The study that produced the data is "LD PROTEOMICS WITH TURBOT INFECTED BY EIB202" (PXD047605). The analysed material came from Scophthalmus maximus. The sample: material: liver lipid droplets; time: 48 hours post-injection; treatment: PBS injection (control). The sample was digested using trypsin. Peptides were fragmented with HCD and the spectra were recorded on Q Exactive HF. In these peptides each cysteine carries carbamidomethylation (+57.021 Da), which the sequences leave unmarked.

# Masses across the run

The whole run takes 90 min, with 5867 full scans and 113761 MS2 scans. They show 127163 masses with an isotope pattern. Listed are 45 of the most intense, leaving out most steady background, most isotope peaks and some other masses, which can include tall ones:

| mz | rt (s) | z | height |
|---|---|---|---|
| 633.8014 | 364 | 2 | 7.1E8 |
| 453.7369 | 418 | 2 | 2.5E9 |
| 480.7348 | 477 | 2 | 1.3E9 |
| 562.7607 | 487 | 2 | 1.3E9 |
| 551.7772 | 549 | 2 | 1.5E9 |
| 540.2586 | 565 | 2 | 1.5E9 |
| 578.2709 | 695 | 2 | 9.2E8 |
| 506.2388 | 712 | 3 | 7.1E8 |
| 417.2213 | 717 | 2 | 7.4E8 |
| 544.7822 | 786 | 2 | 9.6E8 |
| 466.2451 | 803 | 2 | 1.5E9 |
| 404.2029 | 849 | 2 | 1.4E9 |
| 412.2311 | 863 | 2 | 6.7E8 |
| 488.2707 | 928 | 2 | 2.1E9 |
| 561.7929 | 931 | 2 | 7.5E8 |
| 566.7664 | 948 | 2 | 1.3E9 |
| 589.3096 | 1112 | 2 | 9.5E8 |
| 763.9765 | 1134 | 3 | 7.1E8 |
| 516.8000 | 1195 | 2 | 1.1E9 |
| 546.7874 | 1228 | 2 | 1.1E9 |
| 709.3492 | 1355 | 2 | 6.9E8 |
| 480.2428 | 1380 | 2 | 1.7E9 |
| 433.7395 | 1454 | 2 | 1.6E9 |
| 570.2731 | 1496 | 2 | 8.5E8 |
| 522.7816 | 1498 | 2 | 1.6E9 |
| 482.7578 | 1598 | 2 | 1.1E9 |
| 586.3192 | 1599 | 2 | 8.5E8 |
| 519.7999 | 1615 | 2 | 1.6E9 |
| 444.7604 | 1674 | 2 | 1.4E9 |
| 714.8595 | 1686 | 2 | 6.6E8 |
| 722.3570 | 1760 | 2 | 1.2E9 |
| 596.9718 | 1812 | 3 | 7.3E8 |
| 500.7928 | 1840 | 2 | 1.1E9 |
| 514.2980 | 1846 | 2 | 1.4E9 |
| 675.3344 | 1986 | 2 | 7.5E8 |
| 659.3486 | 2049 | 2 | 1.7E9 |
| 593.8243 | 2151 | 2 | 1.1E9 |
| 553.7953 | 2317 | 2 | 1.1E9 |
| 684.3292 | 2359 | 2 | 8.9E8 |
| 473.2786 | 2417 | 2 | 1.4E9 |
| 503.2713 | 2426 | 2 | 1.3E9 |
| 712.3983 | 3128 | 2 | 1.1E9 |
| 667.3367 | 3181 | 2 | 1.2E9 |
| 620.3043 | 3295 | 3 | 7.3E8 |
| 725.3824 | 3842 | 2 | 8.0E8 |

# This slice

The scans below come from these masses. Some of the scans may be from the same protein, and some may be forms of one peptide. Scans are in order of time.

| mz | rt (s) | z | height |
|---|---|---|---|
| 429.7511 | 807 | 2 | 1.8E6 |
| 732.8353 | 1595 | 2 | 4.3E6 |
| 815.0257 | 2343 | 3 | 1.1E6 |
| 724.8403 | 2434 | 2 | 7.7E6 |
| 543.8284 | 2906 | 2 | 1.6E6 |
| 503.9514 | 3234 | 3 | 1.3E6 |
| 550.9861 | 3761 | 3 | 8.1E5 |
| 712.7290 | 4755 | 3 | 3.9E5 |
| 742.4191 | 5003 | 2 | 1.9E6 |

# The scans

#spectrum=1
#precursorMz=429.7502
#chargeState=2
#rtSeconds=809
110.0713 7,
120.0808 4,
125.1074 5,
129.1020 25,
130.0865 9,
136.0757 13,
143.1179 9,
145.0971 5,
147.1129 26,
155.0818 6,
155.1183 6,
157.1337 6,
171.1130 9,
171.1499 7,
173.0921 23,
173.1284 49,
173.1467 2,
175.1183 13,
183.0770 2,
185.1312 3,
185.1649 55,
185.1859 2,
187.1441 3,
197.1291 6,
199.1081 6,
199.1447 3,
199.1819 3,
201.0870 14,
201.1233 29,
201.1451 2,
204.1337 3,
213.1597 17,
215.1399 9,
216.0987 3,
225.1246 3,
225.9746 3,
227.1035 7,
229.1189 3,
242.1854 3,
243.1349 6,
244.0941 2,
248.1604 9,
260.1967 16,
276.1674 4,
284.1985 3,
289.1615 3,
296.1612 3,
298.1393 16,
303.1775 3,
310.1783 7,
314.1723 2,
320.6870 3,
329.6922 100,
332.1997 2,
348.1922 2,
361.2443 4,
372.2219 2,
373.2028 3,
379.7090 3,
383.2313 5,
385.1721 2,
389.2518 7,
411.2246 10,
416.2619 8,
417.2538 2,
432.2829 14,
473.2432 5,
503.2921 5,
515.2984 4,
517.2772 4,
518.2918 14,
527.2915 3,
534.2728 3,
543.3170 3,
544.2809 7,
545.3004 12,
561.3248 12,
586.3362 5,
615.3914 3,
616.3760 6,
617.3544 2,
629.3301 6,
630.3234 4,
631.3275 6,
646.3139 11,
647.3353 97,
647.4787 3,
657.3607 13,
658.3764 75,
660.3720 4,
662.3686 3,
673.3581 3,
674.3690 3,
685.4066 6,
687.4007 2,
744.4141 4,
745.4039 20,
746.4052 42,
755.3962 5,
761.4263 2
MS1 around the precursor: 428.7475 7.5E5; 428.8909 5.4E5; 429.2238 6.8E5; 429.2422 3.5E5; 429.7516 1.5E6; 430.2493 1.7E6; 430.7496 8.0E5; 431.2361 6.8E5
Candidate: LSPEAITK (confidence 99%)
From: RNA transcription, translation and transport factor protein (SMAX5B_015266, A0A2U9AVE9)
Peak annotations: y1-18 = 129.1020 | y1-17 = 130.0865 | y1 = 147.1129 | a2 = 173.1284 | b2 = 201.1233 | y2 = 248.1604 | int(EAI-18) = 296.1612 | int(PEA) = 298.1393 | int(EAI) = 314.1723 | y6-18(2+) = 320.6870 | y6(2+) = 329.6922 | y3 = 361.2443 | int(SPEA) = 385.1721 | int(PEAI) = 411.2246 | y4 = 432.2829 | y5-18 = 543.3170 | y5 = 561.3248 | y6 = 658.3764 | y7 = 745.4039

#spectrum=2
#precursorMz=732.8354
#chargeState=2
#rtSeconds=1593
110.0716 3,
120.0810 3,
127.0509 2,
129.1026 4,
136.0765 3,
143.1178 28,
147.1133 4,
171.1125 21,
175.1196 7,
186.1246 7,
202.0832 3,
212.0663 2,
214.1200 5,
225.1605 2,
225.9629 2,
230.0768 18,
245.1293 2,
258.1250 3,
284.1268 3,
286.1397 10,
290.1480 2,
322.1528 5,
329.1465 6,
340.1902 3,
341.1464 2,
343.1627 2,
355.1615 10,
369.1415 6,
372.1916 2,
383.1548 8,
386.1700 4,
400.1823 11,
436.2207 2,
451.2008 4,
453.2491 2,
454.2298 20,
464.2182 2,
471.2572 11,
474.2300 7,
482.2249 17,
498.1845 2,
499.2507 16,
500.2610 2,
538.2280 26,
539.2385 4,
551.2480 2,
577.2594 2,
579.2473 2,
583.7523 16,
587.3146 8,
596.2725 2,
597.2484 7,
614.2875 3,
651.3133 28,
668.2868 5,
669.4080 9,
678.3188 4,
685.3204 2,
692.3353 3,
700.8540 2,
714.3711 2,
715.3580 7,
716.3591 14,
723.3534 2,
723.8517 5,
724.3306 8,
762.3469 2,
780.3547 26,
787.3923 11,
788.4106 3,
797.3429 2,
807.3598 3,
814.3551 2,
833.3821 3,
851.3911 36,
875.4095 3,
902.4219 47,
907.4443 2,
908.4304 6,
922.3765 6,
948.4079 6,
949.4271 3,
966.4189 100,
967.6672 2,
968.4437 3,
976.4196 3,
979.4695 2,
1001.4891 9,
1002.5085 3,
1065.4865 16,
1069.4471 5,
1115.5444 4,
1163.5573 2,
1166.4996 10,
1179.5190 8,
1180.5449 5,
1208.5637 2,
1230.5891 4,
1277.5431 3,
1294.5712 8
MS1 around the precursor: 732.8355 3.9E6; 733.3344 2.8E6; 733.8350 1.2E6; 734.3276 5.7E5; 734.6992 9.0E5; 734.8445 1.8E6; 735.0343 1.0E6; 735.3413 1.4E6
Candidate: GLDNVDAELSEM(ox)R (confidence 99%)
From: Solute carrier family 2, facilitated glucose transporter member 5 (SMAX5B_014706, A0A2U9BZ50)
Peak annotations: a2 = 143.1178 | b2 = 171.1125 | y1 = 175.1196 | int(NV-28) = 186.1246 | int(DN-28) = 202.0832 | int(NV) = 214.1200 | int(DN) = 230.0768 | b3 = 286.1397 | y2 = 322.1528 | int(DNV) = 329.1465 | int(LDN) = 343.1627 | b4-17 = 383.1548 | b4 = 400.1823 | y3 = 451.2008 | a5 = 471.2572 | y4-64 = 474.2300 | b5-17 = 482.2249 | b5 = 499.2507 | y4 = 538.2280 | y5-64 = 587.3146 | b6-18 = 596.2725 | b6-17 = 597.2484 | y5 = 651.3133 | b7-17 = 668.2868 | b7 = 685.3204 | y6-64 = 716.3591 | y6-18 = 762.3469 | y6 = 780.3547 | y7-64 = 787.3923 | b8 = 814.3551 | y7-18 = 833.3821 | y7 = 851.3911 | y8-64 = 902.4219 | y8-18 = 948.4079 | y8 = 966.4189 | y9-64 = 1001.4891 | y9 = 1065.4865
Likely co-fragmented peptide: LGEPFDETTADDR (2+), giving y2 = 290.1480 | y5 = 577.2594 | y8 = 922.3765 | y9 = 1069.4471 | y10 = 1166.4996

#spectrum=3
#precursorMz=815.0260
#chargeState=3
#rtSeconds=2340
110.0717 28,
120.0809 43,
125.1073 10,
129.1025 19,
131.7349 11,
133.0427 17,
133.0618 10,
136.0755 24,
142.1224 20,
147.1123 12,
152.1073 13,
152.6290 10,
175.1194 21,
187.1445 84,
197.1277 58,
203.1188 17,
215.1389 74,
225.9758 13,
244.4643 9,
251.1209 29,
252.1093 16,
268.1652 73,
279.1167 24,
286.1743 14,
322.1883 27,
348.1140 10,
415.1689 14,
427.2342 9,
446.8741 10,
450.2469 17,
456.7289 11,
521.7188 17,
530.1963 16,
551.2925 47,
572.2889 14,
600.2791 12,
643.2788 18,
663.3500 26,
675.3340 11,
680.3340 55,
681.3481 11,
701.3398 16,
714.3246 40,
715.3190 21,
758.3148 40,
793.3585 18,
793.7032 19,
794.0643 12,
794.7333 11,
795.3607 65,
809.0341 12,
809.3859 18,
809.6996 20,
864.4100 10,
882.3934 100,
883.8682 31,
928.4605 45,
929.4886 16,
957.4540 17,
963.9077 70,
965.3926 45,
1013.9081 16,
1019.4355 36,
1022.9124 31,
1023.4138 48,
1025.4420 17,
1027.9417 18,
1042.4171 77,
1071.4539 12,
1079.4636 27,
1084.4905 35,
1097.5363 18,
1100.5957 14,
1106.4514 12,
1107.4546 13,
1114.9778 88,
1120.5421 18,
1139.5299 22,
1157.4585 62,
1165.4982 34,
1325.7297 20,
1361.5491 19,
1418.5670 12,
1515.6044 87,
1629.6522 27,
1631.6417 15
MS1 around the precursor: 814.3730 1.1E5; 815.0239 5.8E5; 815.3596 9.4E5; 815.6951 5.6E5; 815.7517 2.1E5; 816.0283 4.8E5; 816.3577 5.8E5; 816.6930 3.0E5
Candidate: LTALDYHNPGGFDCSDETQFR (confidence 99%)
From: RNA transcription, translation and transport factor protein (SMAX5B_015266, A0A2U9AVE9)
Peak annotations: immonium H = 110.0717 | immonium F = 120.0809 | immonium C(cam) = 133.0427 | immonium Y = 136.0755 | y1 = 175.1194 | a2 = 187.1445 | b2-18 = 197.1277 | b2 = 215.1389 | int(HN) = 252.1093 | b3-18 = 268.1652 | b3 = 286.1743 | y2 = 322.1883 | y3 = 450.2469 | y8(2+) = 521.7188 | int(DYHN) = 530.1963 | y4 = 551.2925 | y5 = 680.3340 | y13(2+) = 758.3148 | y6 = 795.3607 | p-18(3+) = 809.0341 | y7 = 882.3934 | y15(2+) = 883.8682 | b8 = 928.4605 | y16(2+) = 965.3926 | y17-18(2+) = 1013.9081 | y17(2+) = 1022.9124 | y17(2+) iso1 = 1023.4138 | y8 = 1042.4171 | y18(2+) = 1079.4636 | y19-17(2+) = 1106.4514 | y19(2+) = 1114.9778 | b11 = 1139.5299 | y9 = 1157.4585 | y20(2+) = 1165.4982 | y11 = 1361.5491 | y12 = 1418.5670 | y13 = 1515.6044 | y14 = 1629.6522

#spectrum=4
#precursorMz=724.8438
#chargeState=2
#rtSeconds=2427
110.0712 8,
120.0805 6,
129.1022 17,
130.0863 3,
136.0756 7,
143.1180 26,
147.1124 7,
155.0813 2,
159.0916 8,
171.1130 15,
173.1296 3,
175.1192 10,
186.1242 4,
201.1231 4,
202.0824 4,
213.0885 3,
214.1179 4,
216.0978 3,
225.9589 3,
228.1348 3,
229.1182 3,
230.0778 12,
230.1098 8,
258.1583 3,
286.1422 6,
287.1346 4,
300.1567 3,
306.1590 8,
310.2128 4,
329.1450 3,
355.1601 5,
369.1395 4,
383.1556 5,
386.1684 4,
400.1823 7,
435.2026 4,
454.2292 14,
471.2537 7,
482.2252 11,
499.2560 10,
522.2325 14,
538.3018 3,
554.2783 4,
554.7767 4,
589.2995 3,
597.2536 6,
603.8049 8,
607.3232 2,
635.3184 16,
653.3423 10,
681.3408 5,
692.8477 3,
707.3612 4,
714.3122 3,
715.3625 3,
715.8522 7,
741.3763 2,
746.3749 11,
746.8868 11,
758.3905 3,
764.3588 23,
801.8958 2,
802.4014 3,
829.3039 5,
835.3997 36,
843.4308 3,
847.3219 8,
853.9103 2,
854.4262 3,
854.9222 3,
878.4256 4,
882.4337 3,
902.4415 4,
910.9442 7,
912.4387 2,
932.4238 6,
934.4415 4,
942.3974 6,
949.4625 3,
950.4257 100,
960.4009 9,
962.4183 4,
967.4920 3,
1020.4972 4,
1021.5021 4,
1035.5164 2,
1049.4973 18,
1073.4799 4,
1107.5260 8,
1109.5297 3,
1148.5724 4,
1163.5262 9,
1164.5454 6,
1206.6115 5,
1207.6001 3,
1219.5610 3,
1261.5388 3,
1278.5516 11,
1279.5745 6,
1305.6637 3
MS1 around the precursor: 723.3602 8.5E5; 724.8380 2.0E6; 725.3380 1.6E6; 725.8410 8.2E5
Compared with scan 2, the neutral mass is about 15.98 Da lighter. Shared peaks include scan 2's b2, b3, b4, b5 and y1. Moved by the same mass: that scan's y4 to 522.2325, y5 to 635.3184, y6 to 764.3588, y7 to 835.3997, y8 to 950.4257.
Candidate: GLDNVDAELSEMR (confidence 90%)
From: Solute carrier family 2, facilitated glucose transporter member 5 (SMAX5B_014706, A0A2U9BZ50)
Peak annotations: a2 = 143.1180 | b2 = 171.1130 | int(LS-28) = 173.1296 | y1 = 175.1192 | int(NV-28) = 186.1242 | int(LS) = 201.1231 | int(DN-28) = 202.0824 | int(NV) = 214.1179 | int(LD) = 229.1182 | int(DN) = 230.0778 | b3 = 286.1422 | y2 = 306.1590 | int(DNV) = 329.1450 | b4-17 = 383.1556 | b4 = 400.1823 | y3 = 435.2026 | a5 = 471.2537 | b5-17 = 482.2252 | b5 = 499.2560 | y4 = 522.2325 | b6-17 = 597.2536 | y5 = 635.3184 | y6 = 764.3588 | y7 = 835.3997 | y8-18 = 932.4238 | y8 = 950.4257 | y9 = 1049.4973 | y10 = 1163.5262 | y11-17 = 1261.5388 | y11 = 1278.5516

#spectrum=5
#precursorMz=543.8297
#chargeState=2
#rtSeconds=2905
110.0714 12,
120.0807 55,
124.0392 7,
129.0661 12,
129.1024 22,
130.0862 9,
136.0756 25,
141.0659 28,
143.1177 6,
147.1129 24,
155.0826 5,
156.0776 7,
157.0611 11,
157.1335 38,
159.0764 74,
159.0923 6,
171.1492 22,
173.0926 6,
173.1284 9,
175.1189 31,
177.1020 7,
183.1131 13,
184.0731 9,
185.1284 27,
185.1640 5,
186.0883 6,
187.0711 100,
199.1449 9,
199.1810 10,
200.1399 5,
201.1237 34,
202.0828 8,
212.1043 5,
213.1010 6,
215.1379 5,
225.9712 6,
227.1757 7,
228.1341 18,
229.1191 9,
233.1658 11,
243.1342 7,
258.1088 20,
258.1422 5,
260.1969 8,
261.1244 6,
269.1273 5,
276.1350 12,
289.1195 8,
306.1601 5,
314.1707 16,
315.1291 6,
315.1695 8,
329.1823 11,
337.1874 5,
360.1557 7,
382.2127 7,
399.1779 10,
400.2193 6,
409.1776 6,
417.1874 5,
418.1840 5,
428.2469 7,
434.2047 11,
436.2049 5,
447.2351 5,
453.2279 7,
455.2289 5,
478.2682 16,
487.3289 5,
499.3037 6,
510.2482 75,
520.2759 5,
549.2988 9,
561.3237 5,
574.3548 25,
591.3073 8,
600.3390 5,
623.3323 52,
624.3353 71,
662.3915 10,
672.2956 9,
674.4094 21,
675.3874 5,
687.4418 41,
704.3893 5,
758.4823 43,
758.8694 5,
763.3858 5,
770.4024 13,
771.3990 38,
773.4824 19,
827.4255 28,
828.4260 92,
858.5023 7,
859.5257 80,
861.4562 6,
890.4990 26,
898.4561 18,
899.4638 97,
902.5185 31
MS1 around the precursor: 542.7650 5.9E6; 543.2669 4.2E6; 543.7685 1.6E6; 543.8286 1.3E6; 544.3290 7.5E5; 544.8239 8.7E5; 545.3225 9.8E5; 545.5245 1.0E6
Candidate: AGVTALSNILK (confidence 99%)
From: RNA transcription, translation and transport factor protein (SMAX5B_015266, A0A2U9AVE9)
Peak annotations: b2 = 129.0661 | y1-18 = 129.1024 | y1-17 = 130.0862 | y1 = 147.1129 | a3 = 200.1399 | b3 = 228.1341 | y2 = 260.1969 | b4 = 329.1823 | b5-18 = 382.2127 | b5 = 400.2193 | y4 = 487.3289 | y10-18(2+) = 499.3037 | y5 = 574.3548 | b7 = 600.3390 | y6 = 687.4418 | y7 = 758.4823 | y8 = 859.5257
Likely co-fragmented peptide: GEAGFIGFMR (2+), giving y1 = 175.1189 | b2 = 187.0711 | b3 = 258.1088 | y2 = 306.1601 | b4 = 315.1291 | y3 = 453.2279 | y4 = 510.2482 | y5 = 623.3323 | y6 = 770.4024 | y7 = 827.4255 | y8 = 898.4561

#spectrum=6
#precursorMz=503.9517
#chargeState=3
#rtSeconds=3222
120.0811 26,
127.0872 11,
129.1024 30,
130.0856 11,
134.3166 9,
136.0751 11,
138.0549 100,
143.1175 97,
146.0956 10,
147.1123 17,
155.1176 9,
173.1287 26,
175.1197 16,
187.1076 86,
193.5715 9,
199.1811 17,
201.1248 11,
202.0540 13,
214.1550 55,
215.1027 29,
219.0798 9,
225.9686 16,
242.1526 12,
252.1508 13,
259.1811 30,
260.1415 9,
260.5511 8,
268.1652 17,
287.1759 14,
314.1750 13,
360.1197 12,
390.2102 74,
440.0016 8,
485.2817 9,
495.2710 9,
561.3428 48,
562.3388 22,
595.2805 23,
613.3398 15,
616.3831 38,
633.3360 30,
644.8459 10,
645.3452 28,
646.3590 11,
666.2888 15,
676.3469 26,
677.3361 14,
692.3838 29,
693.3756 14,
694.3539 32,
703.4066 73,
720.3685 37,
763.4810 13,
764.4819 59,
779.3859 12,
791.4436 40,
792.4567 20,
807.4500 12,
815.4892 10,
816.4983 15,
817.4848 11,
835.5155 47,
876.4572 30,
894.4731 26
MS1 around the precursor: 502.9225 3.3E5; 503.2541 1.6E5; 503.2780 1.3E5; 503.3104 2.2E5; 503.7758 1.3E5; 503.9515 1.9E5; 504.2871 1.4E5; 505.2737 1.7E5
Candidate: AEGHLSVLSLLSQR (confidence 99%)
From: Solute carrier family 2, facilitated glucose transporter member 5 (SMAX5B_014706, A0A2U9BZ50)
Peak annotations: y1 = 175.1197 | y4(2+) = 252.1508 | y3 = 390.2102 | y4-18 = 485.2817 | b10-18(2+) = 495.2710 | b6 = 595.2805 | y5 = 616.3831 | b7-18 = 676.3469 | b7 = 694.3539 | y6 = 703.4066 | b8 = 807.4500 | y7 = 816.4983 | b9-18 = 876.4572 | b9 = 894.4731

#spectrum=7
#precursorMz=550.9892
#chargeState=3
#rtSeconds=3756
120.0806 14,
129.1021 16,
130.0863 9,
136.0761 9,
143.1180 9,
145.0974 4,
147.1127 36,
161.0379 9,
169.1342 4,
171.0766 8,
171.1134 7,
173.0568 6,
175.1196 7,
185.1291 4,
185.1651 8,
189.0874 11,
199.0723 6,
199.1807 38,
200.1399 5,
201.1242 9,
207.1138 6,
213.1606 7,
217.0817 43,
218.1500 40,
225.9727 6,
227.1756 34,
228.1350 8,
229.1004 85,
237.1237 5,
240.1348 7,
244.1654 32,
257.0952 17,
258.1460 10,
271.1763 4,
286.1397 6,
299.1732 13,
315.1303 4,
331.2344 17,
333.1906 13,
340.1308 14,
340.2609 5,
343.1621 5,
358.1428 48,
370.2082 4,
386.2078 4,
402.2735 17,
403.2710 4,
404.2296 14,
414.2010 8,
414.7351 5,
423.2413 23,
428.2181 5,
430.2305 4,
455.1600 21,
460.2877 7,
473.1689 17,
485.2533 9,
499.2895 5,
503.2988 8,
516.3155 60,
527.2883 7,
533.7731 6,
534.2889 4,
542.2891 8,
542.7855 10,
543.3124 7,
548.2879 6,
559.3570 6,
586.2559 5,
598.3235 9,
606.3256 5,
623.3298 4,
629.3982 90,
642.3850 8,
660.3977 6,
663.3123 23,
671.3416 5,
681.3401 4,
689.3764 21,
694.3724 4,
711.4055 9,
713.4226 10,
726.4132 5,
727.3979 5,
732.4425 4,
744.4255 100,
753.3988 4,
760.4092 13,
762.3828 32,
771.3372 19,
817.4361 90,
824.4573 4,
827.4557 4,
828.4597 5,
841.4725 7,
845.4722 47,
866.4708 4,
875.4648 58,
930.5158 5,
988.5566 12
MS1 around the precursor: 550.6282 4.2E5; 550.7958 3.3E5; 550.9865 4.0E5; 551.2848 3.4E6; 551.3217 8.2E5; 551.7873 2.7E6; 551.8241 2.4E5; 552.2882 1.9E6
Candidate: INEAIVAVQAVIADPK (confidence 90%)
From: RNA transcription, translation and transport factor protein (SMAX5B_015266, A0A2U9AVE9)
Peak annotations: y1-18 = 129.1021 | y1-17 = 130.0863 | y1 = 147.1127 | a2 = 200.1399 | b2 = 228.1350 | y2 = 244.1654 | b4 = 428.2181 | y4 = 430.2305 | y5 = 543.3124 | b6-17 = 623.3298 | y6 = 642.3850 | b7-17 = 694.3724 | b7 = 711.4055 | y7 = 713.4226 | y8-17 = 824.4573 | y8 = 841.4725

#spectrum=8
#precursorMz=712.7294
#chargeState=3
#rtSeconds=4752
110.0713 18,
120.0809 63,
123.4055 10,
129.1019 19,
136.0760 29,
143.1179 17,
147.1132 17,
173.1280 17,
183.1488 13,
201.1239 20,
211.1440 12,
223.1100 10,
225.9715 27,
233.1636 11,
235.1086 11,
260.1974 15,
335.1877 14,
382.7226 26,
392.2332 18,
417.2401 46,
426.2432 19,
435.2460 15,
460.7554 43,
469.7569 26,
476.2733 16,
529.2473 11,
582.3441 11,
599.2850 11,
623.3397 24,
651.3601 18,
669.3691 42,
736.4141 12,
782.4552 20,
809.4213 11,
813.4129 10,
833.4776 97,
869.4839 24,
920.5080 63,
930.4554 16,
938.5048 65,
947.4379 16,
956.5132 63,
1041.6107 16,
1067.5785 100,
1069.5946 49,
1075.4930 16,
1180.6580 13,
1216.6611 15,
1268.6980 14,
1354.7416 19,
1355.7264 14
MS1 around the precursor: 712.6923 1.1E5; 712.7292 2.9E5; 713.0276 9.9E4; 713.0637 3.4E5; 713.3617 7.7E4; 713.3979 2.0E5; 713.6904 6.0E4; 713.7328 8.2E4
Candidate: RPLSQSLSSIFSPLFSELK (confidence 99%)
From: Serine/threonine-protein kinase 24 (STK24, A0A2U9CBW9)
Peak annotations: immonium F = 120.0809 | y1-18 = 129.1019 | y1 = 147.1132 | int(LS-28) = 173.1280 | int(PL-28) = 183.1488 | int(LS) = 201.1239 | int(PL) = 211.1440 | int(FS) = 235.1086 | y2 = 260.1974 | b6(2+) = 335.1877 | b7-18(2+) = 382.7226 | y7(2+) = 417.2401 | b8-18(2+) = 426.2432 | b8(2+) = 435.2460 | y8(2+) = 460.7554 | b9-18(2+) = 469.7569 | y4 = 476.2733 | b5 = 582.3441 | y5 = 623.3397 | b6-18 = 651.3601 | b6 = 669.3691 | y6 = 736.4141 | b7 = 782.4552 | y7 = 833.4776 | b8 = 869.4839 | y8 = 920.5080 | b9-18 = 938.5048 | b9 = 956.5132 | a10 = 1041.6107 | y9 = 1067.5785 | b10 = 1069.5946 | y10 = 1180.6580 | b11 = 1216.6611 | y12 = 1354.7416

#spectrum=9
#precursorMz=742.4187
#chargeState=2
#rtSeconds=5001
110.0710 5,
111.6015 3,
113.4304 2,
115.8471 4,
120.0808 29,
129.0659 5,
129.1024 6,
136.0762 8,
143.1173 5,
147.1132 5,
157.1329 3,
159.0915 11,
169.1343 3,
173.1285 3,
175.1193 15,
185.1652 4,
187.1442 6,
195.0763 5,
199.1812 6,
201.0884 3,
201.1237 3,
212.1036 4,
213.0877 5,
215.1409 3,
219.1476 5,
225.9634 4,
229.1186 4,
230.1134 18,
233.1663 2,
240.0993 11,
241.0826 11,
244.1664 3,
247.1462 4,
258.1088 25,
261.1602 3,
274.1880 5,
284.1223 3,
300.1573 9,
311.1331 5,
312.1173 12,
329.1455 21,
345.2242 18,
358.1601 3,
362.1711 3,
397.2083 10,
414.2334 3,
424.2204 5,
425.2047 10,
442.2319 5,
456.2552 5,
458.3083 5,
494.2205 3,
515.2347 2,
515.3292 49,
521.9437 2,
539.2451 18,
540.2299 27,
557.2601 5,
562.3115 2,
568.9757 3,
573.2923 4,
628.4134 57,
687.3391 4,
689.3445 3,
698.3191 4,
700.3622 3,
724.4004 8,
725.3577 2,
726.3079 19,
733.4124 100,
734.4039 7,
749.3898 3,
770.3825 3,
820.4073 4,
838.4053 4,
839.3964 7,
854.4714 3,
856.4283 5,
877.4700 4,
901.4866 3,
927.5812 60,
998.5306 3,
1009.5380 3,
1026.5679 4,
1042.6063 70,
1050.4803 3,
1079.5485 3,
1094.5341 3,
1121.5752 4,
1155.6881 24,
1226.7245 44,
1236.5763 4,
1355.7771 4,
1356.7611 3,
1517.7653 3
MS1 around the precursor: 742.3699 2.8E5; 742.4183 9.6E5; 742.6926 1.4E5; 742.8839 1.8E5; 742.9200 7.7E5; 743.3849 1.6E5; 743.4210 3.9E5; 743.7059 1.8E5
Candidate: QEALDWLLGLAVR (confidence 99%)
From: RNA transcription, translation and transport factor protein (SMAX5B_015266, A0A2U9AVE9)
Peak annotations: immonium W = 159.0915 | y1 = 175.1193 | int(EA) = 201.0884 | int(LD-28) = 201.1237 | int(LD) = 229.1186 | a2 = 230.1134 | b2-18 = 240.0993 | b2-17 = 241.0826 | b2 = 258.1088 | y2 = 274.1880 | int(ALD) = 300.1573 | b3-18 = 311.1331 | b3-17 = 312.1173 | b3 = 329.1455 | y3 = 345.2242 | a4 = 414.2334 | b4-18 = 424.2204 | b4-17 = 425.2047 | b4 = 442.2319 | y4 = 458.3083 | y5 = 515.3292 | b5-18 = 539.2451 | b5-17 = 540.2299 | b5 = 557.2601 | y6 = 628.4134 | b6-17 = 726.3079 | p-18(2+) = 733.4124 | b7-18 = 838.4053 | b7-17 = 839.3964 | b7 = 856.4283 | y8 = 927.5812 | y9 = 1042.6063 | y10 = 1155.6881 | y11 = 1226.7245 | y12 = 1355.7771

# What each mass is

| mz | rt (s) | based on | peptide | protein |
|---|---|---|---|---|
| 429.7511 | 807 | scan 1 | LSPEAITK | RNA transcription, translation and transport factor protein (A0A2U9AVE9) |
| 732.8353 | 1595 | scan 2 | GLDNVDAELSEM(ox)R | Solute carrier family 2, facilitated glucose transporter member 5 (A0A2U9BZ50) |
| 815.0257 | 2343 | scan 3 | LTALDYHNPGGFDCSDETQFR | RNA transcription, translation and transport factor protein (A0A2U9AVE9) |
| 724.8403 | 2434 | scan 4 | GLDNVDAELSEMR | Solute carrier family 2, facilitated glucose transporter member 5 (A0A2U9BZ50) |
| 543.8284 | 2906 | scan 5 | AGVTALSNILK | RNA transcription, translation and transport factor protein (A0A2U9AVE9) |
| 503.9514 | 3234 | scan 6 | AEGHLSVLSLLSQR | Solute carrier family 2, facilitated glucose transporter member 5 (A0A2U9BZ50) |
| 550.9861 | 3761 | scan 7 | INEAIVAVQAVIADPK | RNA transcription, translation and transport factor protein (A0A2U9AVE9) |
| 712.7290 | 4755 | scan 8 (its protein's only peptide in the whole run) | RPLSQSLSSIFSPLFSELK | STK24 (rests on one peptide) |
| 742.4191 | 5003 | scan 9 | QEALDWLLGLAVR | RNA transcription, translation and transport factor protein (A0A2U9AVE9) |

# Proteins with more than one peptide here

- Scans 1, 3, 5, 7 and 9: 5 peptides of RNA transcription, translation and transport factor protein (SMAX5B_015266, A0A2U9AVE9). These scans cover residues 6-26, 77-89, 130-140, 162-169 and 217-232 of its 253 residues.
- Scans 2, 4 and 6: 2 peptides of Solute carrier family 2, facilitated glucose transporter member 5 (SMAX5B_014706, A0A2U9BZ50). These scans cover residues 254-266 and 274-287 of its 523 residues.